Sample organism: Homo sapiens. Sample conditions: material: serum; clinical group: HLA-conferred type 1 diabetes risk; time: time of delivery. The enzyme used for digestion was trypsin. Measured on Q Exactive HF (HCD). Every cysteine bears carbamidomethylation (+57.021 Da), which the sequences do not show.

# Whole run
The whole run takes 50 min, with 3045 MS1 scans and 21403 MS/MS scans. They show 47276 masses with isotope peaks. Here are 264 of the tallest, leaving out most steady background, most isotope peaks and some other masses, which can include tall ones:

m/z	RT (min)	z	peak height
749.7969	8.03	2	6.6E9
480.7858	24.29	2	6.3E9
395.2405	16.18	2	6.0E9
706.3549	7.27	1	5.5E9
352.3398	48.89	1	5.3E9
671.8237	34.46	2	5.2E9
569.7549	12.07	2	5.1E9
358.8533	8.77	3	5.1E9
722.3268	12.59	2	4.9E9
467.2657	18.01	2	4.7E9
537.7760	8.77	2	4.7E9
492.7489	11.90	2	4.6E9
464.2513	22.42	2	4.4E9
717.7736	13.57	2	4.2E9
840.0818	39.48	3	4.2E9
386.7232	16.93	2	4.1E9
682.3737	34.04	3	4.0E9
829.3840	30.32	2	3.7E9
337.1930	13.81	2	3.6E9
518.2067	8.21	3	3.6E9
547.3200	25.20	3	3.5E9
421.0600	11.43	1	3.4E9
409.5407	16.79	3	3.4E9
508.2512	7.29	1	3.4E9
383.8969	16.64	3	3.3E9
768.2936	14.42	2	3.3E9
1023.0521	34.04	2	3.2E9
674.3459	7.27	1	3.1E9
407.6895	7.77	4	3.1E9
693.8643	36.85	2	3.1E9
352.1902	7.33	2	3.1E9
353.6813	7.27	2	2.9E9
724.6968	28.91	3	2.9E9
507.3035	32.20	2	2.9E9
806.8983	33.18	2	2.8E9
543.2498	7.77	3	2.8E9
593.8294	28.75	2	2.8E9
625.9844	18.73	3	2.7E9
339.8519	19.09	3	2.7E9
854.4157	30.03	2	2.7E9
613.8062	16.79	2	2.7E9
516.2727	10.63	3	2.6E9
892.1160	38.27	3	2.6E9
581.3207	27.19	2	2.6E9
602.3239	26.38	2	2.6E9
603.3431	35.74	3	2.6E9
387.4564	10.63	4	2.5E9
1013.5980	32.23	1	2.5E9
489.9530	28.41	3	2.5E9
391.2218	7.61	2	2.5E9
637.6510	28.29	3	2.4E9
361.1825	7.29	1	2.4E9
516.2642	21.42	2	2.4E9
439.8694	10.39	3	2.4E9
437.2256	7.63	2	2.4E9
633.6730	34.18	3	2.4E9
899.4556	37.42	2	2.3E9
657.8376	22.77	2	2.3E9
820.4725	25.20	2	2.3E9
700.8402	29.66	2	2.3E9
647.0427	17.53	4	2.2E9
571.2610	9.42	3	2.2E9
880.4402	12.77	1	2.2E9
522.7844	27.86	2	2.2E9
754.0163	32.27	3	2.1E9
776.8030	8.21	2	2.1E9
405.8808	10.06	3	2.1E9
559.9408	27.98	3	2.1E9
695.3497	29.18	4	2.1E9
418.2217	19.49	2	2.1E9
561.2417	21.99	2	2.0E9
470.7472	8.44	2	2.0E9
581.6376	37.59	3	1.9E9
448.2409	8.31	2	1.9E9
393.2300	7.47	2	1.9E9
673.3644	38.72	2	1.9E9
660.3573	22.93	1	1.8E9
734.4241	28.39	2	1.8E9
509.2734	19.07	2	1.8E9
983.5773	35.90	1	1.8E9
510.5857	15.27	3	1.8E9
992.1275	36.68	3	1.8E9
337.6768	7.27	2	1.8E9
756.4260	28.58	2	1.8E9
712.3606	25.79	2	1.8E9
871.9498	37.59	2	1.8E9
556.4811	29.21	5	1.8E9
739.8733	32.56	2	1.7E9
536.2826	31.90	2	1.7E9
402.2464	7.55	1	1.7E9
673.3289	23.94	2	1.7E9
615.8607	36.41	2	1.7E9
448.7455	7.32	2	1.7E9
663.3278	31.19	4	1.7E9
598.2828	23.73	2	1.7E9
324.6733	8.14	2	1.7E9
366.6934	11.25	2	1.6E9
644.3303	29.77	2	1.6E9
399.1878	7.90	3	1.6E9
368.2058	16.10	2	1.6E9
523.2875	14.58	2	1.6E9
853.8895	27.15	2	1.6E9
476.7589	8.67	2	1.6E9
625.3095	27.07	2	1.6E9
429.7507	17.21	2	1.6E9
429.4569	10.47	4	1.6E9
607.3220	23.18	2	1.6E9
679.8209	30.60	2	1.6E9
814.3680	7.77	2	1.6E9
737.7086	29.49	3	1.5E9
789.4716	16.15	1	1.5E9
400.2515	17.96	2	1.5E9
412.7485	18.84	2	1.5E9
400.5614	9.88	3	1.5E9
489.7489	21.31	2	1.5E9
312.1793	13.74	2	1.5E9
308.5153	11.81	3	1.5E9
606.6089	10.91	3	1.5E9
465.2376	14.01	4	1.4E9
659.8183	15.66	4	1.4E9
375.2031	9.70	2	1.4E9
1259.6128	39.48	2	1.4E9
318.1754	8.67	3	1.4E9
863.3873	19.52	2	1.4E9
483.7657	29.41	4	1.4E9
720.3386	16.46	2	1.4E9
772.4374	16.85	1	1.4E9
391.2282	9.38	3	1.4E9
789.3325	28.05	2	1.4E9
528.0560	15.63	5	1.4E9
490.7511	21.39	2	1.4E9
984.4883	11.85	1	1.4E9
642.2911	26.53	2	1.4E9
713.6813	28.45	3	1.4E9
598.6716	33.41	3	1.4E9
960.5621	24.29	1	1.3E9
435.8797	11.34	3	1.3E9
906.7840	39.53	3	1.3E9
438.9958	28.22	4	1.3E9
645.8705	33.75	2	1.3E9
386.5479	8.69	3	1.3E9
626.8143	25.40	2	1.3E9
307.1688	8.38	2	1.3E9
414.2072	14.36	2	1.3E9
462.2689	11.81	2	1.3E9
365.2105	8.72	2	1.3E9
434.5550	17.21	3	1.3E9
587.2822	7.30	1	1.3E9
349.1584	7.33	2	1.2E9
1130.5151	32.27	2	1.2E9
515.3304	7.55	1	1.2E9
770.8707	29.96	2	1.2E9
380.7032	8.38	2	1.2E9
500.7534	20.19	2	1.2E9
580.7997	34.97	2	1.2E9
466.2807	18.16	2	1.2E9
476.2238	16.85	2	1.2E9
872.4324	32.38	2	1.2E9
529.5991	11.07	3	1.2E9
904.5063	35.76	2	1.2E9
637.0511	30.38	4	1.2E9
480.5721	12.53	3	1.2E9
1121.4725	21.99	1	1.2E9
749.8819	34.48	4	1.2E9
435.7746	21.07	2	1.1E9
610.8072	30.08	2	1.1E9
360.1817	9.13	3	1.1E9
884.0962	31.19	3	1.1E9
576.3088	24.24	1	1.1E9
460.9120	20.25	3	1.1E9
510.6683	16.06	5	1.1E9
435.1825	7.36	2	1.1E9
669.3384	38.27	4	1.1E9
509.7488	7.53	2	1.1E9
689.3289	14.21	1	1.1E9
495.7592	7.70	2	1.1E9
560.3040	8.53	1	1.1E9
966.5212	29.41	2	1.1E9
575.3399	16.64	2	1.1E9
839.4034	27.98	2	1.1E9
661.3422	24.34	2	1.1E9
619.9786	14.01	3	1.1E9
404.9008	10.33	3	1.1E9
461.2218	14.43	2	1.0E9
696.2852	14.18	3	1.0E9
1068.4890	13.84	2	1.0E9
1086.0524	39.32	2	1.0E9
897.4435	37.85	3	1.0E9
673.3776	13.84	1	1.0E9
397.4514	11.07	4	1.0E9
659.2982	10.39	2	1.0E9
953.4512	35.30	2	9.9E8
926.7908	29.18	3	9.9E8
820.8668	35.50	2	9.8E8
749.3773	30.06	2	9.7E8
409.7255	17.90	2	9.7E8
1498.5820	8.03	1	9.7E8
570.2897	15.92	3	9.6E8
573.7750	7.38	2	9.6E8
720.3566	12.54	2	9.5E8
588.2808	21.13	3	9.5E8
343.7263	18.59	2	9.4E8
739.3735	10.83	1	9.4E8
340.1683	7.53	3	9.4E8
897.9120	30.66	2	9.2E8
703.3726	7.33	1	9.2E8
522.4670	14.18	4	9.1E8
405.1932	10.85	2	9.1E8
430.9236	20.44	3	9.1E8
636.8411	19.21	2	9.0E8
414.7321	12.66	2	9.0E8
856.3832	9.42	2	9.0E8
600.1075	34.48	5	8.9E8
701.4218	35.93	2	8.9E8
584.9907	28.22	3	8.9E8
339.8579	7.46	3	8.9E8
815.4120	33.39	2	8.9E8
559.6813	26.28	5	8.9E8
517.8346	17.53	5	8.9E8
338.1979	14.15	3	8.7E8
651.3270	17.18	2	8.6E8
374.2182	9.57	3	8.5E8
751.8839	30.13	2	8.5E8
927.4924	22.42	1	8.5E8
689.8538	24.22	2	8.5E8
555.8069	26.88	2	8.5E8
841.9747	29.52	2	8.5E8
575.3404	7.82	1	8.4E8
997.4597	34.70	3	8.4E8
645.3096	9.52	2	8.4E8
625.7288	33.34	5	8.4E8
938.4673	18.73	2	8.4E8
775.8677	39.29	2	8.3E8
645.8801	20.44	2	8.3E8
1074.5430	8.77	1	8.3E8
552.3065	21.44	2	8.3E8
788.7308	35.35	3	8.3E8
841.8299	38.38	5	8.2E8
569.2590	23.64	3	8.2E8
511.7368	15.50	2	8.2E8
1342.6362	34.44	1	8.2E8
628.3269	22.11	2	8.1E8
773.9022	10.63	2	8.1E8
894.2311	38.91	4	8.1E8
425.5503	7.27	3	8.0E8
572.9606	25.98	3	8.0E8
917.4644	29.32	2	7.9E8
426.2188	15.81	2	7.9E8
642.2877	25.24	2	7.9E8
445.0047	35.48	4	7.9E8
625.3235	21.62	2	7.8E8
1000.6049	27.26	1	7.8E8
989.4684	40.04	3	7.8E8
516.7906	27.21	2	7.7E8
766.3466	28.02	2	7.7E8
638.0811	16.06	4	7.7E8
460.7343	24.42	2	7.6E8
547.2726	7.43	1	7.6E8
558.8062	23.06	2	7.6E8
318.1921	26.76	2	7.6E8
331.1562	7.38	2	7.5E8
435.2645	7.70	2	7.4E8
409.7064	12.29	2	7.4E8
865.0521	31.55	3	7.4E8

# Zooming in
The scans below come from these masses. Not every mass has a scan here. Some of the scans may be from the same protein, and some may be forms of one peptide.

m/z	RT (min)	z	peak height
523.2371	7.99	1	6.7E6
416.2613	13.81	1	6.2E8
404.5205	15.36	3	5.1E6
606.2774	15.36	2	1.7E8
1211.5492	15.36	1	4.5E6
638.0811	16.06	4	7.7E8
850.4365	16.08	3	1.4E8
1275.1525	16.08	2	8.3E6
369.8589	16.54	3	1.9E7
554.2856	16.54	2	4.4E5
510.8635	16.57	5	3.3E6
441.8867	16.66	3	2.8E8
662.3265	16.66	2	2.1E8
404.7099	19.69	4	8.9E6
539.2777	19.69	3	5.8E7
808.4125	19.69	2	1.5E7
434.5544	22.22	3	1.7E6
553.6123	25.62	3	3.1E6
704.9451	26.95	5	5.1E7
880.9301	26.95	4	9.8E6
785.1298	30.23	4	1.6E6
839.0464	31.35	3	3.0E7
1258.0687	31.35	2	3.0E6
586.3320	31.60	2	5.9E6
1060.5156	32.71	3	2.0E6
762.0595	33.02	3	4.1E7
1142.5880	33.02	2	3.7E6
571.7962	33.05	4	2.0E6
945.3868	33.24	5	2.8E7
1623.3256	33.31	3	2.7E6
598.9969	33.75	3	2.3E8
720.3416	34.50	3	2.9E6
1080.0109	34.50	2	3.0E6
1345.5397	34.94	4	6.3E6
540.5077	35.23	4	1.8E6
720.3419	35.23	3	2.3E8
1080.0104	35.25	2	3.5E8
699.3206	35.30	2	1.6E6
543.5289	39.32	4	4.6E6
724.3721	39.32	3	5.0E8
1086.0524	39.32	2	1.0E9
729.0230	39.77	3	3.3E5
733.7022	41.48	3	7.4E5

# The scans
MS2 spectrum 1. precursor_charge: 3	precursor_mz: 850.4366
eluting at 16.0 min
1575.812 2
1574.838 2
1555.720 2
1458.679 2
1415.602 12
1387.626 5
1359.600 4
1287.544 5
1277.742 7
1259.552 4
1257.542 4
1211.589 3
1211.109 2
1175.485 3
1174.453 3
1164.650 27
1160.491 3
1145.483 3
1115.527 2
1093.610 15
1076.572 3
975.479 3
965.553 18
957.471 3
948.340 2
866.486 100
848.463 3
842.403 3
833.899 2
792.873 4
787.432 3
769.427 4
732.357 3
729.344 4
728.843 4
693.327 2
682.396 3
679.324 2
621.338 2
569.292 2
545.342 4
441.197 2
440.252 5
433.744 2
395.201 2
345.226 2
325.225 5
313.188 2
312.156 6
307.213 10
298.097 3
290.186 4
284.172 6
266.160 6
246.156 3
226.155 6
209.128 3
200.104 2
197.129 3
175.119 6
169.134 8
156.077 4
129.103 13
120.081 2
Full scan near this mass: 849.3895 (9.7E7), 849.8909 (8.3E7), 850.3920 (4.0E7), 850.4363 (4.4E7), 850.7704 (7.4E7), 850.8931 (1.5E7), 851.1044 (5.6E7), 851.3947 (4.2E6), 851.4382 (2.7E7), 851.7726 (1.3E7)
Annotated peaks: 169.134 = internal-PV-CO, 175.119 = y1, 197.129 = internal-PV, 200.104 = internal-AQ, 209.128 = b2-NH3, 226.155 = b2, 246.156 = y2, 298.097 = internal-CH, 307.213 = b3-H2O, 312.156 = internal-PVD, 313.188 = internal-LAQ, 325.225 = b3, 345.226 = y3, 433.744 = y8++, 440.252 = b4, 441.197 = internal-PVDE, 545.342 = y5, 569.292 = b5, 621.338 = internal-PSHTVV, 682.396 = y6, 693.327 = b11++, 728.843 = b12++, 729.344 = b12++ M+1, 732.357 = b6, 769.427 = y7, 792.873 = b13++, 833.899 = b14-NH3++, 842.403 = b14++, 848.463 = y8-H2O, 866.486 = y8, 957.471 = b8-H2O, 965.553 = y9, 975.479 = b8, 1076.572 = y10-NH3, 1093.610 = y10, 1164.650 = y11, 1211.109 = y21++, 1277.742 = y12, 1574.838 = y14
Proposed peptides: {"KPVDEYKDCHLAQVPSHTVVAR": "very high, 99%"}

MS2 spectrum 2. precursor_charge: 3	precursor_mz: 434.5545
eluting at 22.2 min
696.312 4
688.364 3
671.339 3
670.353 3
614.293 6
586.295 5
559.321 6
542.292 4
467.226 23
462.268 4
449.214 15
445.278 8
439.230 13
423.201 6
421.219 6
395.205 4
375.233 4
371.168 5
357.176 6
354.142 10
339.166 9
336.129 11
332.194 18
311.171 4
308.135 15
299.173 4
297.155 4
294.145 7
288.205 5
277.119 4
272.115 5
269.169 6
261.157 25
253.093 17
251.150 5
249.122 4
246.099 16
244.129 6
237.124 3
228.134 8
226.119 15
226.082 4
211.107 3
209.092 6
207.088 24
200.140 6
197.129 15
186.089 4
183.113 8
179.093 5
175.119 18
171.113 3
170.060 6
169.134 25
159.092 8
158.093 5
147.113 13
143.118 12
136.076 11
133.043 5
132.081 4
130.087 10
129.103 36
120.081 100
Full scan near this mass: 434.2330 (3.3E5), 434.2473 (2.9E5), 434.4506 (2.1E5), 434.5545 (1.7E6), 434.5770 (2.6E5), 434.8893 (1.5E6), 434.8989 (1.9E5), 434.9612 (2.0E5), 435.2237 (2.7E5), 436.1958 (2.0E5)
Annotated peaks: 120.081 = imm. F, 129.103 = y1-H2O, 130.087 = y1-NH3, 147.113 = y1, 158.093 = internal-AN-CO, 186.089 = internal-AN, 200.140 = internal-NL-CO, 228.134 = internal-NL, 244.129 = y2-NH3, 249.122 = internal-FE-CO, 253.093 = b2, 261.157 = y2, 277.119 = internal-FE, 299.173 = internal-NLA, 332.194 = y3, 336.129 = b3-H2O, 339.166 = internal-ENL-H2O, 354.142 = b3, 357.176 = internal-ENL, 439.230 = a4, 445.278 = y4, 449.214 = b4-H2O, 467.226 = b4, 542.292 = y5-NH3, 559.321 = y5, 614.293 = b5, 670.353 = y6-H2O, 671.339 = y6-NH3, 688.364 = y6
Proposed peptides: {"[Formyl]-HSTIFENLANK": "low, 60%", "HS[Formyl]TIFENLANK": "very low, 25%"}
The doubt is over which residue is modified.

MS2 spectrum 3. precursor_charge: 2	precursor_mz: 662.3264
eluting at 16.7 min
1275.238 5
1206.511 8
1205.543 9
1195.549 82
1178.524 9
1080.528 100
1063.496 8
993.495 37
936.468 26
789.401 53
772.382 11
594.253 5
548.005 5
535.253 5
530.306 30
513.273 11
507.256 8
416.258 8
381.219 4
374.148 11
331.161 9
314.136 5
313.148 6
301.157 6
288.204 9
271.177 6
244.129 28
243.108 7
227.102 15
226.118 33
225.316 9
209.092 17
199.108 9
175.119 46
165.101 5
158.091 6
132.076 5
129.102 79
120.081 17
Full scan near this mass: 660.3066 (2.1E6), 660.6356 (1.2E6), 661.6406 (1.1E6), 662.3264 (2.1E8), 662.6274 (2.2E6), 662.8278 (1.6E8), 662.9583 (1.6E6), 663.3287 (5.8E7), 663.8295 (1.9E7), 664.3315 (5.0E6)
Annotated peaks: 120.081 = imm. F, 158.091 = y1-NH3, 175.119 = y1, 226.118 = b2-H2O, 227.102 = b2-NH3, 243.108 = internal-NQ, 244.129 = b2, 271.177 = y2-NH3, 288.204 = y2, 313.148 = b3-H2O, 314.136 = b3-NH3, 331.161 = b3, 374.148 = internal-QMN, 416.258 = y3, 507.256 = a5, 513.273 = y4-NH3, 530.306 = y4, 535.253 = b5, 772.382 = y6-NH3, 789.401 = y6, 936.468 = y7, 993.495 = y8, 1063.496 = y9-NH3, 1080.528 = y9, 1178.524 = y10-NH3, 1195.549 = y10
Proposed peptides: {"KDSGFQMNQLR": "very high, 99%"}

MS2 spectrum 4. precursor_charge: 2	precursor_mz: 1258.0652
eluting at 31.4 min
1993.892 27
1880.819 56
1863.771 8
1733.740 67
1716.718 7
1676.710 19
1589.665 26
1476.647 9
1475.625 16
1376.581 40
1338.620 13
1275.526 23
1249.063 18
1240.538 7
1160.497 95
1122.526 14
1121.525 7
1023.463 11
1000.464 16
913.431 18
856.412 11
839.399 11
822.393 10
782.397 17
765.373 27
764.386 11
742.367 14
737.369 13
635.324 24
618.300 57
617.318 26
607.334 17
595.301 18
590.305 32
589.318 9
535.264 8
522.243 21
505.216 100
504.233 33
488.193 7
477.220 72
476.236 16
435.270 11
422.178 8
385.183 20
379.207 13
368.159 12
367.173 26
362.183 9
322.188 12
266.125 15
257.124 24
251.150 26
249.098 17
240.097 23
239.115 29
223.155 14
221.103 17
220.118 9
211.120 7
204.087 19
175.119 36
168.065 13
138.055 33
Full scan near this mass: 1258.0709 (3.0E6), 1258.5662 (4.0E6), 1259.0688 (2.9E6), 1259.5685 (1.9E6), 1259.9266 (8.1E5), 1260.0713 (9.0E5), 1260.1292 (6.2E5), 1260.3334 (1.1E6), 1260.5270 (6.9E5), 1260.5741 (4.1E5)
Annotated peaks: 175.119 = y1, 223.155 = internal-HL-CO, 239.115 = b2-H2O, 240.097 = b2-NH3, 251.150 = internal-HL, 257.124 = b2, 266.125 = internal-QH, 322.188 = y2, 367.173 = b3-H2O, 368.159 = b3-NH3, 379.207 = internal-QHL, 385.183 = b3, 435.270 = y3, 504.233 = b4-H2O, 505.216 = b4-NH3, 522.243 = b4, 595.301 = y4, 607.334 = a5, 617.318 = b5-H2O, 618.300 = b5-NH3, 635.324 = b5, 742.367 = y5, 764.386 = b6-H2O, 765.373 = b6-NH3, 782.397 = b6, 822.393 = b7-NH3, 839.399 = y6-NH3, 856.412 = y6, 913.431 = y7, 1000.464 = y8, 1023.463 = b9-NH3, 1122.526 = b10-NH3, 1160.497 = y9, 1249.063 = parent-H2O++, 1275.526 = y10, 1338.620 = b12-NH3, 1376.581 = y11, 1475.625 = y12, 1589.665 = y13, 1676.710 = y14, 1716.718 = y15-NH3, 1733.740 = y15, 1863.771 = y16-NH3, 1880.819 = y16, 1993.892 = y17
Proposed peptides: {"QQQHLFGSNVTDCSGNFCLFR": "very high, 99%"}

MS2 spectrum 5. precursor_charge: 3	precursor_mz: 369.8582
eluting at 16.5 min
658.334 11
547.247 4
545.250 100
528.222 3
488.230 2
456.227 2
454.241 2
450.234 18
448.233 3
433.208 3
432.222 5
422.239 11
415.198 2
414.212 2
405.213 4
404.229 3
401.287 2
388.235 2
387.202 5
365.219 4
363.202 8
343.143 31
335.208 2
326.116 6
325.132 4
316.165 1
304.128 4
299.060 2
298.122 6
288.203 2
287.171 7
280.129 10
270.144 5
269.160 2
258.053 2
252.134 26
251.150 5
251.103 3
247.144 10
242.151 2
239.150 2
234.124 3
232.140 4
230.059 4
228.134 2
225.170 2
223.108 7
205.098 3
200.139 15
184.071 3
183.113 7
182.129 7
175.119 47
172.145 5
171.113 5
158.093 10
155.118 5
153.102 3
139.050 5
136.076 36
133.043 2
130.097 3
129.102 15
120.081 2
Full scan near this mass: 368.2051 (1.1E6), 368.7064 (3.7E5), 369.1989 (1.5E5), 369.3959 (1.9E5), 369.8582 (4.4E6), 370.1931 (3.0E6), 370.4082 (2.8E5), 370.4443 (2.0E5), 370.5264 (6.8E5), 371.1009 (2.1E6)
Annotated peaks: 133.043 = imm. C(cam), 136.076 = imm. Y, 158.093 = y1-NH3, 172.145 = a2, 175.119 = y1, 182.129 = b2-H2O, 183.113 = b2-NH3, 200.139 = b2, 223.108 = internal-SY-CO, 230.059 = internal-D[Dehydrated]C-CO, 251.103 = internal-SY, 258.053 = internal-D[Dehydrated]C, 269.160 = b3-H2O, 270.144 = b3-NH3, 287.171 = b3, 288.203 = y2, 422.239 = a4, 432.222 = b4-H2O, 433.208 = b4-NH3, 448.233 = y3, 450.234 = b4, 528.222 = y4-NH3, 545.250 = y4, 658.334 = y5
Proposed peptides: {"KASYLD[Dehydrated]CIR": "high, 90%"}

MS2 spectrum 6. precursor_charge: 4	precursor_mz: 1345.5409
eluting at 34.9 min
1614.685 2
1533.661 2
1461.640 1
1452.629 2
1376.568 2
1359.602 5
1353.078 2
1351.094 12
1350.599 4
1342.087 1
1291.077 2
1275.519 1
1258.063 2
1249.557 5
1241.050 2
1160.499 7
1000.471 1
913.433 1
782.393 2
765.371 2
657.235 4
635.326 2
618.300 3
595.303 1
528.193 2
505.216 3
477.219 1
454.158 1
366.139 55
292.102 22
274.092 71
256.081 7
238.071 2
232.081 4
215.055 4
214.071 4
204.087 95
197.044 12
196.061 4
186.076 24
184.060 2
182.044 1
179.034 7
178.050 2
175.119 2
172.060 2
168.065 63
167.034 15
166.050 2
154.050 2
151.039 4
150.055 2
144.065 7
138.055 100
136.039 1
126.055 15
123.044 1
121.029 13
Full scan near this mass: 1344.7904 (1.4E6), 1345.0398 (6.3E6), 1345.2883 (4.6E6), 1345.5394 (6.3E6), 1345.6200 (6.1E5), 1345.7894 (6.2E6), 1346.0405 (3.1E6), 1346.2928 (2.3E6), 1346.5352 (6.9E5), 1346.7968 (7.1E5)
Annotated peaks: 138.055 = oxonium HexNAc fragment, 144.065 = oxonium HexNAc fragment, 168.065 = oxonium HexNAc-2H2O, 175.119 = y1, 186.076 = oxonium HexNAc-H2O, 204.087 = oxonium HexNAc, 366.139 = oxonium HexHexNAc, 505.216 = b4-NH3, 528.193 = oxonium Hex2HexNAc, 595.303 = y4, 618.300 = b5-NH3, 635.326 = b5, 765.371 = b6-NH3, 782.393 = b6, 913.433 = y7, 1000.471 = y8, 1160.499 = y9, 1258.063 = Y0++, 1275.519 = y10, 1359.602 = Y1++, 1376.568 = y11
Proposed peptides: {"QQQHLFGSNVTDCSGNFCLFR carrying about 2864 Da of N-glycan of unsettled composition": "high, 90%"}

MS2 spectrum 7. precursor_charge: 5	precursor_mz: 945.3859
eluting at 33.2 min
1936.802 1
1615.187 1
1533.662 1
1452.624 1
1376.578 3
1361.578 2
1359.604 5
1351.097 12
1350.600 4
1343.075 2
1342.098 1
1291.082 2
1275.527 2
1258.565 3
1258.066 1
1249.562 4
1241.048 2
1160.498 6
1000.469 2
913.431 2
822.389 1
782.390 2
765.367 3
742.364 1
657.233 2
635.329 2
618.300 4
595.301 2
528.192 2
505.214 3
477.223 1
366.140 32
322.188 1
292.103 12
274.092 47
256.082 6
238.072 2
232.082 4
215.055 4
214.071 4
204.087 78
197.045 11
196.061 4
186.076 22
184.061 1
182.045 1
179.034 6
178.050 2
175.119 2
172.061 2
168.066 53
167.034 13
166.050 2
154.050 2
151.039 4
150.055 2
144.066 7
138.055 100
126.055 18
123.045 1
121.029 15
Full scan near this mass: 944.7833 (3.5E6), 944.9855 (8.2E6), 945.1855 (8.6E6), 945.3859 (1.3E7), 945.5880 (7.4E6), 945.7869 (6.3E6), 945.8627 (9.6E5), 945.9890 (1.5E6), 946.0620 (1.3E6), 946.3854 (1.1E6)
Annotated peaks: 138.055 = oxonium HexNAc fragment, 144.066 = oxonium HexNAc fragment, 168.066 = oxonium HexNAc-2H2O, 175.119 = y1, 186.076 = oxonium HexNAc-H2O, 204.087 = oxonium HexNAc, 274.092 = oxonium NeuAc-H2O, 292.103 = oxonium NeuAc, 322.188 = y2, 366.140 = oxonium HexHexNAc, 505.214 = b4-NH3, 528.192 = oxonium Hex2HexNAc, 595.301 = y4, 618.300 = b5-NH3, 635.329 = b5, 657.233 = oxonium HexHexNAcNeuAc, 742.364 = y5, 765.367 = b6-NH3, 782.390 = b6, 822.389 = b7-NH3, 913.431 = y7, 1000.469 = y8, 1160.498 = y9, 1258.066 = Y0++, 1258.565 = Y0++ M+1, 1275.527 = y10, 1359.604 = Y1++, 1376.578 = y11
Proposed peptides: {"QQQHLFGSNVTDCSGNFCLFR plus an N-glycan near 2206 Da; its composition is open, taking the precursor as the M+2 isotope peak": "high, 90%"}

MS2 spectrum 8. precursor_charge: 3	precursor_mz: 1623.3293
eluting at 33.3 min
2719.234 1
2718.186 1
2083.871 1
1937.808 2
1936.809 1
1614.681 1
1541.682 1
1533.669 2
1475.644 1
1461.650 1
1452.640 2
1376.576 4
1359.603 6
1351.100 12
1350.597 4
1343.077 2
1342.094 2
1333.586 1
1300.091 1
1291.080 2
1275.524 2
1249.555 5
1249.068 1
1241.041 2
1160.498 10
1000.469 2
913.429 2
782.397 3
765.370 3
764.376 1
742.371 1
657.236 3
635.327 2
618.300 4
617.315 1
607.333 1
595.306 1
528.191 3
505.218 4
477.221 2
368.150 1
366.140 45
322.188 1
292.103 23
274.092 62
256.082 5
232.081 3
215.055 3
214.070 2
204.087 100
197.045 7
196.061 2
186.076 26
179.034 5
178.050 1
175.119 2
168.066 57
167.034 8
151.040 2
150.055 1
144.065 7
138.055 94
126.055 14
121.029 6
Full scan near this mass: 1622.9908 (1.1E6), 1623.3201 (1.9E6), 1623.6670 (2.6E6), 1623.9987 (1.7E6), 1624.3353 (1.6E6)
Annotated peaks: no assignments
Proposed peptides: no reliable match

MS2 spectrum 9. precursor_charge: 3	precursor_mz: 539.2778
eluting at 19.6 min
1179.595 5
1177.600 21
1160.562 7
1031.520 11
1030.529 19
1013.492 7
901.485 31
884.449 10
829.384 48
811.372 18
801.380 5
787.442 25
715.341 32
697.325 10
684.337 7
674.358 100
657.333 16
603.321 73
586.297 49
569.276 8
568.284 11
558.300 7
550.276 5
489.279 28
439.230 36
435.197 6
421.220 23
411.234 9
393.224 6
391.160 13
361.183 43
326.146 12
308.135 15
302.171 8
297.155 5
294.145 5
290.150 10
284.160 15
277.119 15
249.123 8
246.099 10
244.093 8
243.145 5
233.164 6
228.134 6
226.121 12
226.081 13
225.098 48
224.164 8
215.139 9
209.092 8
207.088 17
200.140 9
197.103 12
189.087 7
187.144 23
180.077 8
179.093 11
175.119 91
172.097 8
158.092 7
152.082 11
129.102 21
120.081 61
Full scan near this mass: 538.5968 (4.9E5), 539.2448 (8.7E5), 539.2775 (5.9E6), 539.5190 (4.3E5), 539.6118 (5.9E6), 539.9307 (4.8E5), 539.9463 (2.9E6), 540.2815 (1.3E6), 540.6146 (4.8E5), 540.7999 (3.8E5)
Annotated peaks: 120.081 = imm. F, 158.092 = y1-NH3, 175.119 = y1, 187.144 = internal-TI-CO, 189.087 = internal-ST, 197.103 = a2, 200.140 = internal-KA, 207.088 = b2-H2O, 215.139 = internal-TI, 225.098 = b2, 226.081 = internal-EN-H2O, 228.134 = internal-NL, 243.145 = internal-NK, 244.093 = internal-EN, 249.123 = internal-FE-CO, 277.119 = internal-FE, 284.160 = internal-STI-H2O, 302.171 = internal-STI, 308.135 = b3-H2O, 326.146 = b3, 361.183 = y3, 391.160 = internal-FEN, 411.234 = a4, 421.220 = b4-H2O, 439.230 = b4, 489.279 = y4, 558.300 = a5, 568.284 = b5-H2O, 586.297 = b5, 603.321 = y5, 657.333 = y6-NH3, 674.358 = y6, 697.325 = b6-H2O, 715.341 = b6, 787.442 = y7, 811.372 = b7-H2O, 829.384 = b7, 901.485 = y8, 1030.529 = y9, 1160.562 = y10-NH3, 1177.600 = y10
Proposed peptides: {"HSTIFENLANKADR": "very high, 99%"}

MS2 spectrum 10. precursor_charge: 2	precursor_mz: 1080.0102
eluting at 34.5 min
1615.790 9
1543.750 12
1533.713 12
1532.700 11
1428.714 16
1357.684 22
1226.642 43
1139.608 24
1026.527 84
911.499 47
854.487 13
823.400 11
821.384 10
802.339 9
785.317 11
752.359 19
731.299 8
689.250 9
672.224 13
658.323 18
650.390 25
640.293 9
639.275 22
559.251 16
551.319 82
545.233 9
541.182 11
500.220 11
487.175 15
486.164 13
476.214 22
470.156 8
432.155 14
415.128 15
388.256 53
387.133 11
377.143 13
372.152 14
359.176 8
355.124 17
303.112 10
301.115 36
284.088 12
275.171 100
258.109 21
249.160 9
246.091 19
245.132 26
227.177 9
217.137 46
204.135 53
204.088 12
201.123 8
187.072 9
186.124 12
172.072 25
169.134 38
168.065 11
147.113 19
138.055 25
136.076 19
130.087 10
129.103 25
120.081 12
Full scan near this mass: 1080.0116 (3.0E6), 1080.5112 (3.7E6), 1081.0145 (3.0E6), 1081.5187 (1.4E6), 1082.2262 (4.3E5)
Annotated peaks: 120.081 = imm. F, 129.103 = y1-H2O, 130.087 = y1-NH3, 136.076 = imm. Y, 147.113 = y1, 172.072 = internal-NG, 186.124 = y2-H2O, 187.072 = internal-GE, 201.123 = internal-SL, 204.135 = y2, 217.137 = a2, 245.132 = b2, 246.091 = internal-MN, 258.109 = internal-GEA, 275.171 = y3, 301.115 = internal-NGE, 303.112 = internal-MNG, 359.176 = b3, 372.152 = internal-NGEA, 377.143 = internal-DGGF, 388.256 = y4, 432.155 = internal-MNGE, 551.319 = y5, 650.390 = y6, 731.299 = b7, 785.317 = b8-NH3, 802.339 = b8, 911.499 = y9, 1026.527 = y10, 1139.608 = y11, 1226.642 = y12, 1357.684 = y13, 1428.714 = y14, 1543.750 = y15
Proposed peptides: {"IMNGEADAMSLDGGFVYIAGK": "very high, 99%"}

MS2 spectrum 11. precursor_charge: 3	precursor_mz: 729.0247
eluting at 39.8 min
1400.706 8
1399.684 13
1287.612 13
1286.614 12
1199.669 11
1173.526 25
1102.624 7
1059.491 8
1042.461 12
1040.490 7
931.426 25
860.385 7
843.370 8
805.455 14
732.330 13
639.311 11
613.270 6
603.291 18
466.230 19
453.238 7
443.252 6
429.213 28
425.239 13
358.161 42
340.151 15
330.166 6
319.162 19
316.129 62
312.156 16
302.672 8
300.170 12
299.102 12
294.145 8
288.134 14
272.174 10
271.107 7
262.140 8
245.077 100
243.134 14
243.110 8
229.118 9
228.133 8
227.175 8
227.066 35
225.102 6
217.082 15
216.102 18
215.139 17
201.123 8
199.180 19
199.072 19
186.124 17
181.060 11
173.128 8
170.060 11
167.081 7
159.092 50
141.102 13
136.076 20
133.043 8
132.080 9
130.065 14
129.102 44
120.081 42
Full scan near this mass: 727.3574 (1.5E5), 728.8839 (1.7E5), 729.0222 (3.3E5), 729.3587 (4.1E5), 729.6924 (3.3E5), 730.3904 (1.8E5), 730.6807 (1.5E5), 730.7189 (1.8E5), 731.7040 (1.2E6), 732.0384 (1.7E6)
Annotated peaks: 120.081 = imm. F, 159.092 = imm. W, 186.124 = internal-GK, 199.180 = internal-LI-CO, 201.123 = internal-DL-CO, 215.139 = internal-EL-CO, 217.082 = a2, 225.102 = y4-NH3++, 227.066 = b2-H2O, 227.175 = internal-LI, 228.133 = internal-LN, 229.118 = internal-DL, 243.110 = internal-NQ, 243.134 = internal-EL, 245.077 = b2, 262.140 = y2, 272.174 = internal-IW-CO, 288.134 = internal-WE-CO, 300.170 = internal-IW, 316.129 = internal-WE, 319.162 = y3, 330.166 = a3, 340.151 = b3-H2O, 358.161 = b3, 429.213 = internal-IWE, 453.238 = b4-H2O, 466.230 = y4, 603.291 = y5, 639.311 = b5-H2O, 732.330 = y6, 843.370 = y7-NH3, 860.385 = y7, 931.426 = y8, 1042.461 = y9-NH3, 1059.491 = y9, 1173.526 = y10, 1286.614 = y11, 1287.612 = y11 M+1, 1399.684 = y12
Proposed peptides: {"EDLIWELLNQAQEHFGKD": "very high, 99%"}

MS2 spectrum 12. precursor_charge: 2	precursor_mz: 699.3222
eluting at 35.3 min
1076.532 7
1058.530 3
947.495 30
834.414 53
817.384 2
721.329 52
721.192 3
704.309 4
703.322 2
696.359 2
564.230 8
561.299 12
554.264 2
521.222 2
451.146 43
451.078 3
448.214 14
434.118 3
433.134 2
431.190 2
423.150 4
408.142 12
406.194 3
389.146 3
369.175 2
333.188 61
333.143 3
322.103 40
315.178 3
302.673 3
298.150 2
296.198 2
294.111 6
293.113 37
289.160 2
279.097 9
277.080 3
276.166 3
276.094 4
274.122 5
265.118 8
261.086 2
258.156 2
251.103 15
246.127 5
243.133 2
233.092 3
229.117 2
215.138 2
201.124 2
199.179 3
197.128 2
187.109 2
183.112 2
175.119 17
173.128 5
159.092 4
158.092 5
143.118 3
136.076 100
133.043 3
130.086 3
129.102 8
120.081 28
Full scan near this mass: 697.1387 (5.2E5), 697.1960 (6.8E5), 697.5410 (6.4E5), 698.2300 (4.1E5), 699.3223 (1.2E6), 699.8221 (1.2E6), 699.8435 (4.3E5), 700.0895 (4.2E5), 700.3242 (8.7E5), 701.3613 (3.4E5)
Annotated peaks: 133.043 = imm. C(cam), 136.076 = imm. Y, 158.092 = y1-NH3, 175.119 = y1, 201.124 = internal-LD-CO, 215.138 = internal-EL-CO, 229.117 = internal-LD, 243.133 = internal-EL, 246.127 = internal-LC-CO, 258.156 = y2-H2O, 265.118 = internal-YE-CO, 274.122 = internal-LC, 276.166 = y2, 293.113 = internal-YE, 294.111 = a2, 315.178 = y3-H2O, 322.103 = b2, 333.188 = y3, 389.146 = internal-CLD, 406.194 = internal-YEL, 423.150 = a3, 431.190 = y4-NH3, 433.134 = b3-H2O, 448.214 = y4, 451.146 = b3, 561.299 = y5, 564.230 = b4, 703.322 = y6-H2O, 704.309 = y6-NH3, 721.329 = y6, 817.384 = y7-NH3, 834.414 = y7, 947.495 = y8, 1058.530 = y9-H2O, 1076.532 = y9
Proposed peptides: {"[Carbamyl]-DYELLCLDGTR": "high, 85%", "something unlisted": "very low, 15%"}

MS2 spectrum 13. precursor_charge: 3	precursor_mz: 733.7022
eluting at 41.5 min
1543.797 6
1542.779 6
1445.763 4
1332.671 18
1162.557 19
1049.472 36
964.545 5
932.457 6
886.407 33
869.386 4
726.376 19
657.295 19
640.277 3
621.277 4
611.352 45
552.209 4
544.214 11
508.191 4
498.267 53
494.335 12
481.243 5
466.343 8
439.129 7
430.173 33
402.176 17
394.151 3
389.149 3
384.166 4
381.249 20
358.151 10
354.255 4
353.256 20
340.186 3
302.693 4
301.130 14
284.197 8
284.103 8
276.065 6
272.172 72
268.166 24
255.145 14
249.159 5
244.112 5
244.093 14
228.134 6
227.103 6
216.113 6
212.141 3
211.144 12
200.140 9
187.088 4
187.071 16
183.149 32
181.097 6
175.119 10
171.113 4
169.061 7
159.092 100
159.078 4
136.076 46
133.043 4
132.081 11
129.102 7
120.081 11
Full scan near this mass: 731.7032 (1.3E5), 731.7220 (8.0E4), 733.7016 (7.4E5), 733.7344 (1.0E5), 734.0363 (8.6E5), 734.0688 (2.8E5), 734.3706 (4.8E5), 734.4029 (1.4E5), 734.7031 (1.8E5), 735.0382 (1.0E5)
Annotated peaks: 133.043 = imm. C(cam), 136.076 = imm. Y, 159.078 = a2, 159.092 = imm. W, 169.061 = b2-H2O, 171.113 = internal-IG, 175.119 = y1, 183.149 = internal-IP-CO, 187.071 = b2, 200.140 = internal-NI-CO, 211.144 = internal-IP, 227.103 = internal-PE, 228.134 = internal-NI, 244.093 = b3, 255.145 = y2-NH3, 268.166 = internal-PIG, 272.172 = y2, 276.065 = internal-CD, 284.197 = internal-IGL, 301.130 = internal-WN, 340.186 = internal-LPE, 358.151 = internal-GWN, 381.249 = internal-IPIG, 389.149 = internal-CDL, 402.176 = a4, 430.173 = b4, 439.129 = internal-YCD, 481.243 = y4-NH3, 494.335 = internal-PIGLL, 498.267 = y4, 544.214 = b5, 552.209 = internal-LYCD, 611.352 = y5, 640.277 = b6-NH3, 657.295 = b6, 726.376 = y6, 869.386 = y7-NH3, 886.407 = y7, 1049.472 = y8, 1162.557 = y9, 1332.671 = y11
Proposed peptides: {"[Formyl]-SAGWNIPIGLLYCDLPEPR": "moderate, 80%", "S[Formyl]AGWNIPIGLLYCDLPEPR": "very low, 10%"}
The doubt is over which residue is modified.

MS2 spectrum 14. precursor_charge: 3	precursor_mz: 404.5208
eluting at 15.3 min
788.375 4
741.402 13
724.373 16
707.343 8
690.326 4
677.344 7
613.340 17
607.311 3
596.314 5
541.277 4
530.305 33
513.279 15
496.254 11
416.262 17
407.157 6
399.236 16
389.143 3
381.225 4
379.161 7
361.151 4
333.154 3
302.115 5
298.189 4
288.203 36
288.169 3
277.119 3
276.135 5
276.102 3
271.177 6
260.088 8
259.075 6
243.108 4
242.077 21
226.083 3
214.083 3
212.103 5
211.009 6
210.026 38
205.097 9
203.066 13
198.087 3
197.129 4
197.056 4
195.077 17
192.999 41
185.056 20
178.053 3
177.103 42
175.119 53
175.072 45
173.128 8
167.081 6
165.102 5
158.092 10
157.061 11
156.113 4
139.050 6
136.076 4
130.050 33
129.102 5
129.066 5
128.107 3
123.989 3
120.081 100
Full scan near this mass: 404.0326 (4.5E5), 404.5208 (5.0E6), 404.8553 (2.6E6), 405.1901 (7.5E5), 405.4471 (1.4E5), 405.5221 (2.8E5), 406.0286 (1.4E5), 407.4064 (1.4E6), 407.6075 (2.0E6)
Relative to scan 3, the neutral mass is about 112.10 Da lighter. Shared peaks include scan 3's y1, y2, y3 and y4.
Annotated peaks: 120.081 = imm. F, 158.092 = y1-NH3, 175.072 = a2, 175.119 = y1, 177.103 = internal-GF-CO, 185.056 = b2-H2O, 203.066 = b2, 205.097 = internal-GF, 242.077 = b3-H2O, 243.108 = internal-NQ, 260.088 = b3, 271.177 = y2-NH3, 276.102 = internal-QM[Oxidation], 276.135 = internal-FQ, 288.203 = y2, 333.154 = internal-GFQ, 379.161 = a4, 389.143 = b4-H2O, 399.236 = y3-NH3, 407.157 = b4, 416.262 = y3, 513.279 = y4-NH3, 530.305 = y4, 613.340 = y5-CH4SO, 677.344 = y5, 741.402 = y6-CH4SO, 788.375 = y6-NH3
Proposed peptides: {"DSGFQM[Oxidation]NQLR": "very high, 99%"}

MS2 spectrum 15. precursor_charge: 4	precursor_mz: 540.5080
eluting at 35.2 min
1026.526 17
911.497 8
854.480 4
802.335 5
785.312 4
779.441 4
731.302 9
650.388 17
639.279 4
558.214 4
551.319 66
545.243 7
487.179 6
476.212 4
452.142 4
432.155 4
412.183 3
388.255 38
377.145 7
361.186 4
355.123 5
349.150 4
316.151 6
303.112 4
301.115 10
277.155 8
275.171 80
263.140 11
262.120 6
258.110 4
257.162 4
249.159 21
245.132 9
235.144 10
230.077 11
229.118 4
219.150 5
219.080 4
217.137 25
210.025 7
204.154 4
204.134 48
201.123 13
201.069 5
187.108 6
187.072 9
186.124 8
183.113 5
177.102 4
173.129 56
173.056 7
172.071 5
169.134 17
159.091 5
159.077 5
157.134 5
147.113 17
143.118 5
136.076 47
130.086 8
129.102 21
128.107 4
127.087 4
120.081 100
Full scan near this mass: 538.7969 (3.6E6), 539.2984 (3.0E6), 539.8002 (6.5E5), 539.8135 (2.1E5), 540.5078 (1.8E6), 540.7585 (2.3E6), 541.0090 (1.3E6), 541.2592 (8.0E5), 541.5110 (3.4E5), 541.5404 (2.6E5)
The same neutral mass as scan 10, in a different charge state. The peaks in common include that scan's y1, y2, y3, y4, y5, y6, y9 and y10.
Annotated peaks: 120.081 = imm. F, 129.102 = y1-H2O, 130.086 = y1-NH3, 136.076 = imm. Y, 147.113 = y1, 159.077 = internal-GE-CO, 172.071 = internal-NG, 173.056 = internal-DG, 173.129 = internal-SL-CO, 183.113 = internal-SL-H2O, 186.124 = y2-H2O, 187.072 = internal-GE, 187.108 = y2-NH3, 201.069 = internal-MS-H2O, 201.123 = internal-SL, 204.134 = y2, 217.137 = a2, 219.080 = internal-MS, 229.118 = internal-LD, 230.077 = internal-DGG, 235.144 = internal-VY-CO, 245.132 = b2, 249.159 = internal-YI-CO, 257.162 = y3-H2O, 258.110 = internal-GEA, 262.120 = internal-GGF, 263.140 = internal-VY, 275.171 = y3, 277.155 = internal-YI, 301.115 = internal-NGE, 303.112 = internal-MNG, 316.151 = internal-SLD, 361.186 = internal-GGFV, 377.145 = internal-DGGF, 388.255 = y4, 432.155 = internal-MNGE, 545.243 = b5, 551.319 = y5, 650.388 = y6, 731.302 = b7, 785.312 = b8-NH3, 802.335 = b8, 854.480 = y8, 911.497 = y9, 1026.526 = y10
Proposed peptides: {"IMNGEADAMSLDGGFVYIAGK": "very high, 99%"}

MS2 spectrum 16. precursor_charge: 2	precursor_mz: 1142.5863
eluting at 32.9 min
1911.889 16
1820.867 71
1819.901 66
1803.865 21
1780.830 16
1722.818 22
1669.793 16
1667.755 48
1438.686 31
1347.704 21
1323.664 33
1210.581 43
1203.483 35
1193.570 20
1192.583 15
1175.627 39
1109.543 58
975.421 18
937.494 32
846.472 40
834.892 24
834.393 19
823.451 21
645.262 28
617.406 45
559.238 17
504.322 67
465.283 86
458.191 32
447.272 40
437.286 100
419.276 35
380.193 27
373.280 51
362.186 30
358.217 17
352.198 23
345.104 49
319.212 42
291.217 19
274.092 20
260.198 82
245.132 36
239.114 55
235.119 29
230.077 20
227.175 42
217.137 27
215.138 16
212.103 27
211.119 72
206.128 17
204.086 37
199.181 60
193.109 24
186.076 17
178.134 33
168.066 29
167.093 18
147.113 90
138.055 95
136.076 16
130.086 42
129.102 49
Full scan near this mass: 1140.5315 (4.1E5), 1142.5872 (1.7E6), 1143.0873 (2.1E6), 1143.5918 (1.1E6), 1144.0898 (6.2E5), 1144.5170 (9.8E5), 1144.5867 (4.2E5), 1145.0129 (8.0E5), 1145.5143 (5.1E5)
Annotated peaks: 129.102 = y1-H2O, 130.086 = y1-NH3, 147.113 = y1, 199.181 = a2, 211.119 = internal-TH-CO, 212.103 = internal-PN, 215.138 = internal-IT, 217.137 = internal-IM-CO, 227.175 = b2, 230.077 = internal-DN, 235.119 = internal-HP, 239.114 = internal-TH, 245.132 = internal-IM, 260.198 = y2, 345.104 = internal-DND, 352.198 = internal-ITH, 358.217 = internal-IML, 373.280 = y3, 437.286 = a4, 447.272 = b4-H2O, 458.191 = internal-LDND, 465.283 = b4, 504.322 = y4, 617.406 = y5, 645.262 = internal-PNFNGN[Deamidated], 823.451 = b7, 834.393 = b15++, 834.892 = b15++ M+1, 846.472 = y7, 937.494 = b8, 1109.543 = b10, 1175.627 = y10, 1192.583 = b11-H2O, 1193.570 = b11-NH3, 1210.581 = b11, 1323.664 = b12, 1347.704 = y12, 1438.686 = b13, 1667.755 = b15, 1722.818 = y15, 1780.830 = b16, 1819.901 = y16, 1911.889 = b17
Proposed peptides: {"IITHPNFNGN[Deamidated]TLDNDIMLIK": "very high, 98%"}

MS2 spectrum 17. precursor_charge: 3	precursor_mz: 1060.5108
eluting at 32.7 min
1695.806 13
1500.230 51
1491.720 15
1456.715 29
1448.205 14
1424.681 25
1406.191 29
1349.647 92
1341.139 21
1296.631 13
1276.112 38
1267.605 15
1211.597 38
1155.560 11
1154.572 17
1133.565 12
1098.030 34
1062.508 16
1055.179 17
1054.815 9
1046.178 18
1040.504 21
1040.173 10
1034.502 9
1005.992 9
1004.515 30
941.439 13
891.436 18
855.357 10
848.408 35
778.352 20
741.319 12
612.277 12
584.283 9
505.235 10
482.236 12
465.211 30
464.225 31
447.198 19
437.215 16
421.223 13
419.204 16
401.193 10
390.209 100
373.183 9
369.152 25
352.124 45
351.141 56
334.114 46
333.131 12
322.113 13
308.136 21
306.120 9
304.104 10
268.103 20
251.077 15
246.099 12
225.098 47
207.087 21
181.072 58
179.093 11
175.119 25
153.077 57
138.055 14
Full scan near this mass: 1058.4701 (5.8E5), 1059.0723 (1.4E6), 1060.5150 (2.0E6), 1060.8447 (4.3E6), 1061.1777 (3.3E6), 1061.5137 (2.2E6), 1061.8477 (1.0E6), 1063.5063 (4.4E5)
Annotated peaks: 153.077 = a1, 175.119 = y1, 181.072 = b1, 268.103 = b2, 351.141 = b3-H2O, 369.152 = b3, 373.183 = y3-NH3, 390.209 = y3, 437.215 = y7-H2O++, 464.225 = b4-H2O, 482.236 = b4, 505.235 = y4, 778.352 = y6, 848.408 = y13++, 855.357 = b7-NH3, 891.436 = y7, 941.439 = y15++, 1004.515 = y8, 1062.508 = y17++, 1098.030 = y18++, 1133.565 = y9, 1154.572 = y19++, 1211.597 = y20++, 1267.605 = y21-NH3++, 1276.112 = y21++, 1296.631 = y10, 1341.139 = y22-NH3++, 1349.647 = y22++, 1406.191 = y23++, 1424.681 = y11, 1448.205 = y24-NH3++, 1456.715 = y24++, 1491.720 = y25-NH3++, 1500.230 = y25++, 1695.806 = y13
Proposed peptides: {"[Carbamyl]-HSTIFENLANKADRDQYELLCLDNTR": "high, 90%"}

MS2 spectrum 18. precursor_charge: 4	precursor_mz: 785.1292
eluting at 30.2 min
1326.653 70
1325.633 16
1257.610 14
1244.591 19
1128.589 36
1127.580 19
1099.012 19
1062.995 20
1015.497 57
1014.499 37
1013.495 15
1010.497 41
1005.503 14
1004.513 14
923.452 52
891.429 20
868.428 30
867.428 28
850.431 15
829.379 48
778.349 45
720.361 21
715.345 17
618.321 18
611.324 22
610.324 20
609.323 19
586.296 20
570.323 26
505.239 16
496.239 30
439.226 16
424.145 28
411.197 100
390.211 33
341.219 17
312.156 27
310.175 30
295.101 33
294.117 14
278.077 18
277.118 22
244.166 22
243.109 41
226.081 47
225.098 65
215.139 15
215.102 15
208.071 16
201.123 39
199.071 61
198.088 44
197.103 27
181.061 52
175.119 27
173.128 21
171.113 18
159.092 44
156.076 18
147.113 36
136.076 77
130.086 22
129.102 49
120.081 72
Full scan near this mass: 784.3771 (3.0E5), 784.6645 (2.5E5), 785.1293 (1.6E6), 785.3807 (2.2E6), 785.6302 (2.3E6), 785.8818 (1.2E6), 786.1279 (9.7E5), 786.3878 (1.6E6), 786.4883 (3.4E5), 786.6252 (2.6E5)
Compared with scan 17, the neutral mass is about 42.02 Da lighter. Recurring here: scan 17's y1, y3, y4, y6, y7 and y8.
Annotated peaks: 120.081 = imm. F, 136.076 = imm. Y, 175.119 = y1, 197.103 = a2, 225.098 = b2, 390.211 = y3, 439.226 = b4, 505.239 = y4, 586.296 = b5, 618.321 = y5, 715.345 = b6, 778.349 = y6, 829.379 = b7, 891.429 = y7, 1004.513 = y8, 1005.503 = y16++, 1013.495 = b9, 1062.995 = y17++
Proposed peptides: {"HSTIFENLAN[Deamidated]KADRDQYELLCLDNTR": "low, 60%", "HSTIFENLANKADRDQ[Deamidated]YELLCLDNTR": "very low, 25%", "HSTIFENLANKADR[Deamidated]DQYELLCLDNTR": "very low, 5%"}
The doubt is over which residue is modified.

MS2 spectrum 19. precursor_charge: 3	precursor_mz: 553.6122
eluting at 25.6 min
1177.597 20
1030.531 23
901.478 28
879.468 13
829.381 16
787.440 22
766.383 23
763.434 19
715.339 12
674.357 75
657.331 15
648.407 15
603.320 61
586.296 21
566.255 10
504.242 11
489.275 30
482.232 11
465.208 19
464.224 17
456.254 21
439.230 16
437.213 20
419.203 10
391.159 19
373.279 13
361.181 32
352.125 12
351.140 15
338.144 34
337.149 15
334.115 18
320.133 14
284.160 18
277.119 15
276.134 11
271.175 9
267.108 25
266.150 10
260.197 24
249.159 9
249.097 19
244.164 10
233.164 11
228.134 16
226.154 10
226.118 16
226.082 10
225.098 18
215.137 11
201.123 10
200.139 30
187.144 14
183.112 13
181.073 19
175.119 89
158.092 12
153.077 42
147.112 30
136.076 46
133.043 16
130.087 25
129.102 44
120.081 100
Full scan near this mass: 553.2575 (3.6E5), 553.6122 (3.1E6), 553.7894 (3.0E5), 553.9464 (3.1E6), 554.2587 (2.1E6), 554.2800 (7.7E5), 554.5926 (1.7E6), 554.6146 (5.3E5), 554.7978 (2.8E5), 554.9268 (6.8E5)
Compared with scan 9, this peptide measures about 43.00 Da heavier. Recurring here: scan 9's y3, y4, y5, y6, y7, y8, y9 and y10. Moved by the same mass: scan 9's b4 to 482.232.
Annotated peaks: 120.081 = imm. F, 153.077 = a1, 158.092 = y1-NH3, 175.119 = y1, 181.073 = b1, 187.144 = internal-TI-CO, 200.139 = internal-KA, 215.137 = internal-TI, 228.134 = internal-NL, 277.119 = internal-FE, 351.140 = b3-H2O, 361.181 = y3, 391.159 = internal-FEN, 464.224 = b4-H2O, 482.232 = b4, 489.275 = y4, 504.242 = internal-IFEN, 586.296 = y5-NH3, 603.320 = y5, 657.331 = y6-NH3, 674.357 = y6, 787.440 = y7, 901.478 = y8, 1030.531 = y9, 1177.597 = y10
Proposed peptides: {"[Carbamyl]-HSTIFENLANKADR": "high, 90%"}

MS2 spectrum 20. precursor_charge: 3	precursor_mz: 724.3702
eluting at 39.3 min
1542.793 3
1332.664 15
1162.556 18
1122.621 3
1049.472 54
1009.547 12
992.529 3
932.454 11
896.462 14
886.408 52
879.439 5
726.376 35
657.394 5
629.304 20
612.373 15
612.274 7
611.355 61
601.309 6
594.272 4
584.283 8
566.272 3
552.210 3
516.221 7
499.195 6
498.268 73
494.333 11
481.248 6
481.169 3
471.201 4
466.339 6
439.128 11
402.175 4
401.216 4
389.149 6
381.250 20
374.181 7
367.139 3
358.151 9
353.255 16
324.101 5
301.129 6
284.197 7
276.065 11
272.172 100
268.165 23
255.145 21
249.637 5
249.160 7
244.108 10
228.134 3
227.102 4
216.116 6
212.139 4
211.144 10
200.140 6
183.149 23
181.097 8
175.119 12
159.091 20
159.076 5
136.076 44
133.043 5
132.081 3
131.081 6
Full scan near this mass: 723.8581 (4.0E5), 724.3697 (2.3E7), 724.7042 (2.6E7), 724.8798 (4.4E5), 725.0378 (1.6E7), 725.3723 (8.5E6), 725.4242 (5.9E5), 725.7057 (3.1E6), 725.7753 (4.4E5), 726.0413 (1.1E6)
Annotated peaks: 131.081 = a2, 133.043 = imm. C(cam), 136.076 = imm. Y, 159.076 = b2, 159.091 = imm. W, 175.119 = y1, 183.149 = internal-IP-CO, 200.140 = internal-NI-CO, 211.144 = internal-IP, 227.102 = internal-PE, 228.134 = internal-NI, 244.108 = internal-GW, 249.637 = y4++, 255.145 = y2-NH3, 268.165 = internal-PIG, 272.172 = y2, 276.065 = internal-CD, 284.197 = internal-IGL, 301.129 = internal-WN, 324.101 = internal-YC, 358.151 = internal-GWN, 374.181 = a4, 381.250 = internal-IPIG, 389.149 = internal-CDL, 401.216 = y3, 402.175 = b4, 439.128 = internal-YCD, 494.333 = internal-PIGLL, 498.268 = y4, 499.195 = b5-NH3, 516.221 = b5, 552.210 = internal-LYCD, 601.309 = a6, 611.355 = y5, 612.274 = b6-NH3, 629.304 = b6, 657.394 = internal-PIGLLY, 726.376 = y6, 879.439 = b9-NH3, 886.408 = y7, 896.462 = b9, 992.529 = b10-NH3, 1009.547 = b10, 1049.472 = y8, 1122.621 = b11, 1162.556 = y9, 1332.664 = y11, 1542.793 = y13
Proposed peptides: {"SAGWNIPIGLLYCDLPEPR": "very high, 99%"}

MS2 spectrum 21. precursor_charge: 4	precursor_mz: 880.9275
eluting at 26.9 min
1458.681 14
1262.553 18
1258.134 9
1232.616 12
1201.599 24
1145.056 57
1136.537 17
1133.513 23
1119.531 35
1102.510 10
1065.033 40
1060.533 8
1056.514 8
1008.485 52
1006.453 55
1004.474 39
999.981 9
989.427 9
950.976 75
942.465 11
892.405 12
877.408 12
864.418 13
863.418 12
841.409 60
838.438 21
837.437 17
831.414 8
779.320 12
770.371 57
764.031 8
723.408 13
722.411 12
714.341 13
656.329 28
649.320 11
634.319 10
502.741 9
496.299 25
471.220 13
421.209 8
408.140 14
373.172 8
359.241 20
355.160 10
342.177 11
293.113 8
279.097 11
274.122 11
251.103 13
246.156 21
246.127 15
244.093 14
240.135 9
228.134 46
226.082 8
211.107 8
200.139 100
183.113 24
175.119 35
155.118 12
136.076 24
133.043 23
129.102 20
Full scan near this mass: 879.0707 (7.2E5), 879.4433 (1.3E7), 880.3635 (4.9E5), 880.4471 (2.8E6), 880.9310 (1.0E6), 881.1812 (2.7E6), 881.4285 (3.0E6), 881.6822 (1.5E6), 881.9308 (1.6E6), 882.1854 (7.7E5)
Annotated peaks: 133.043 = imm. C(cam), 136.076 = imm. Y, 175.119 = y1, 200.139 = a2, 211.107 = b2-NH3, 226.082 = internal-NE-H2O, 228.134 = b2, 244.093 = internal-NE, 246.127 = internal-LC-CO, 246.156 = y2, 251.103 = internal-DY-CO, 274.122 = internal-LC, 279.097 = internal-DY, 293.113 = internal-YE, 342.177 = b3, 355.160 = internal-EKD-H2O, 359.241 = y3, 373.172 = internal-EKD, 408.140 = internal-DYE, 421.209 = y7++, 471.220 = b4, 496.299 = y4, 502.741 = y8++, 634.319 = y16+++, 656.329 = y5, 714.341 = b6, 770.371 = y6, 841.409 = y7, 877.408 = b7, 942.465 = y16-NH3++, 950.976 = y16++, 989.427 = b8-NH3, 999.981 = y17-NH3++, 1004.474 = y8, 1006.453 = b8, 1008.485 = y17++, 1056.514 = y18-NH3++, 1065.033 = y18++, 1102.510 = b9-NH3, 1119.531 = b9, 1133.513 = y9, 1136.537 = y19-NH3++, 1145.056 = y19++, 1201.599 = y20++, 1232.616 = b10, 1258.134 = y21++, 1262.553 = y10, 1458.681 = y12
Proposed peptides: {"NLNEKDYELLCLDGTRKPVEEYANCHLAR": "very high, 99%"}

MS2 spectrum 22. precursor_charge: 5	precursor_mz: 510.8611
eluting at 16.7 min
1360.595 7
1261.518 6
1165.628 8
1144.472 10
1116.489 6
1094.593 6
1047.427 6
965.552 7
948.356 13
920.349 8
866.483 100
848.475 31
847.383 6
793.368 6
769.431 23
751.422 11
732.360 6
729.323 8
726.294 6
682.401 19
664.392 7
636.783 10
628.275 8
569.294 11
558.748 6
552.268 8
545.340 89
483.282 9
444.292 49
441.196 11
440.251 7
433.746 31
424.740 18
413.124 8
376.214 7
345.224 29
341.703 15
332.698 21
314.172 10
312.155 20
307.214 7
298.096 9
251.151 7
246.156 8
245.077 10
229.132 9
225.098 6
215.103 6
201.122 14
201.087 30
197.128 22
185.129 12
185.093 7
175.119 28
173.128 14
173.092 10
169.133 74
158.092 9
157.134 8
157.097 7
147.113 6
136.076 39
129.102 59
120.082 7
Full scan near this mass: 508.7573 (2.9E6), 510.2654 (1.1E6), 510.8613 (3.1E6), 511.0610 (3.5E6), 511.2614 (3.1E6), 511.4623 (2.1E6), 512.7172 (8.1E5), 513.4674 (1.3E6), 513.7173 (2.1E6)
Relative to scan 1, this peptide measures about 0.98 Da heavier. Recurring here: scan 1's y2, y3, y5, y6, y7, y8, y8++ and y9. Moved by the same mass, divided by the ion's charge: that scan's b13++ to 793.368, y10 to 1094.593, y11 to 1165.628.
Annotated peaks: 136.076 = imm. Y, 157.097 = internal-PS-CO, 157.134 = internal-LA-CO, 158.092 = y1-NH3, 169.133 = internal-PV-CO, 173.092 = internal-AQ[Deamidated]-CO, 173.128 = internal-TV-CO, 175.119 = y1, 185.093 = internal-PS, 185.129 = internal-LA, 197.128 = internal-PV, 201.087 = internal-AQ[Deamidated], 201.122 = internal-TV, 215.103 = internal-VD, 225.098 = internal-SH, 229.132 = y2-NH3, 245.077 = internal-DE, 246.156 = y2, 251.151 = internal-HL, 298.096 = internal-CH, 307.214 = b3-H2O, 312.155 = internal-PVD, 314.172 = internal-LAQ[Deamidated], 332.698 = y6-H2O++, 341.703 = y6++, 345.224 = y3, 376.214 = y7-H2O++, 413.124 = internal-DCH, 424.740 = y8-H2O++, 433.746 = y8++, 440.251 = b4, 441.196 = internal-PVDE, 444.292 = y4, 483.282 = y9++, 545.340 = y5, 552.268 = b5-NH3, 569.294 = b5, 628.275 = b10-NH3++, 636.783 = b10++, 664.392 = y6-H2O, 682.401 = y6, 732.360 = b6, 751.422 = y7-H2O, 769.431 = y7, 793.368 = b13++, 848.475 = y8-H2O, 866.483 = y8, 965.552 = y9, 1094.593 = y10, 1165.628 = y11
Proposed peptides: {"KPVDEYKDCHLAQ[Deamidated]VPSHTVVAR": "very high, 98%"}

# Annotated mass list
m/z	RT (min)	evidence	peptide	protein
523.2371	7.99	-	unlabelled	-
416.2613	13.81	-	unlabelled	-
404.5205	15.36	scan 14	DSGFQM[Oxidation]NQLR	TF
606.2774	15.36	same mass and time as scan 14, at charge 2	DSGFQM[Oxidation]NQLR	TF
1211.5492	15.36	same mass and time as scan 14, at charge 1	DSGFQM[Oxidation]NQLR	TF
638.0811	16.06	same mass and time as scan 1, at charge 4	KPVDEYKDCHLAQVPSHTVVAR	TF
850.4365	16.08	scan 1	KPVDEYKDCHLAQVPSHTVVAR	TF
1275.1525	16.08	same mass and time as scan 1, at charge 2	KPVDEYKDCHLAQVPSHTVVAR	TF
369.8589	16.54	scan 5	KASYLD[Dehydrated]CIR	TF
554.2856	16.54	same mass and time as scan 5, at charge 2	KASYLD[Dehydrated]CIR	TF
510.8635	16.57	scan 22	KPVDEYKDCHLAQ[Deamidated]VPSHTVVAR	TF
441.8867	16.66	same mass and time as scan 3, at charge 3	KDSGFQMNQLR	TF
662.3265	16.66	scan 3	KDSGFQMNQLR	TF
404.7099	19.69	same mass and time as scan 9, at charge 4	HSTIFENLANKADR	TF
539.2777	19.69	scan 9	HSTIFENLANKADR	TF
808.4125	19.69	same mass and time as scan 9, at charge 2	HSTIFENLANKADR	TF
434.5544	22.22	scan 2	[Formyl]-HSTIFENLANK (site uncertain)	TF
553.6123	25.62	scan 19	[Carbamyl]-HSTIFENLANKADR	TF
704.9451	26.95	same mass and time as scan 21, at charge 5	NLNEKDYELLCLDGTRKPVEEYANCHLAR	TF
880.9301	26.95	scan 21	NLNEKDYELLCLDGTRKPVEEYANCHLAR	TF
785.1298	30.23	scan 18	HSTIFENLAN[Deamidated]KADRDQYELLCLDNTR (site uncertain)	TF
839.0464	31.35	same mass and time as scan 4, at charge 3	QQQHLFGSNVTDCSGNFCLFR	TF
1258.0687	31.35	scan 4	QQQHLFGSNVTDCSGNFCLFR	TF
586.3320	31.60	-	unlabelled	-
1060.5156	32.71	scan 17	[Carbamyl]-HSTIFENLANKADRDQYELLCLDNTR	TF
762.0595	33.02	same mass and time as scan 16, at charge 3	IITHPNFNGN[Deamidated]TLDNDIMLIK	Trypsin (P00761) of Sus scrofa, a contaminant
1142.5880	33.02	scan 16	IITHPNFNGN[Deamidated]TLDNDIMLIK	Trypsin (P00761) of Sus scrofa, a contaminant
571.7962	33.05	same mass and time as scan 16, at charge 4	IITHPNFNGN[Deamidated]TLDNDIMLIK	Trypsin (P00761) of Sus scrofa, a contaminant
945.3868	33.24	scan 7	QQQHLFGSNVTDCSGNFCLFR, glycosylated (about 2206 Da of glycan, composition uncertain), taking the precursor as the M+2 isotope peak	TF
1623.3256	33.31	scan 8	unlabelled	-
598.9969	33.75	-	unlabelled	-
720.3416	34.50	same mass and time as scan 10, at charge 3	IMNGEADAMSLDGGFVYIAGK	TF
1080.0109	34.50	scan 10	IMNGEADAMSLDGGFVYIAGK	TF
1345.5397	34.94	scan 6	QQQHLFGSNVTDCSGNFCLFR plus an N-glycan near 2864 Da; its composition is open	TF
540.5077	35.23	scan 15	IMNGEADAMSLDGGFVYIAGK	TF
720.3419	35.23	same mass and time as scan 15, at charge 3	IMNGEADAMSLDGGFVYIAGK	TF
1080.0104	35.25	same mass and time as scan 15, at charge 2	IMNGEADAMSLDGGFVYIAGK	TF
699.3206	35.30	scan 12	[Carbamyl]-DYELLCLDGTR	TF
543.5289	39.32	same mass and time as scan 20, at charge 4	SAGWNIPIGLLYCDLPEPR	TF
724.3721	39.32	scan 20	SAGWNIPIGLLYCDLPEPR	TF
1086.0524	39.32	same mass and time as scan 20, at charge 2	SAGWNIPIGLLYCDLPEPR	TF
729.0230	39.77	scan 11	EDLIWELLNQAQEHFGKD	TF
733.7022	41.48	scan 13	[Formyl]-SAGWNIPIGLLYCDLPEPR (site uncertain)	TF

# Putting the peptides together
- Scans 1, 2, 3, 4, 5, 6, 7, 9, 10, 11, 12, 13, 14, 15, 17, 18, 19, 20, 21 and 22: 13 peptides of Serotransferrin (TF, P02787). These scans cover residues 61-69, 122-132, 144-162, 226-273, 279-296, 400-420, 572-600 and 622-642 of its 698 residues.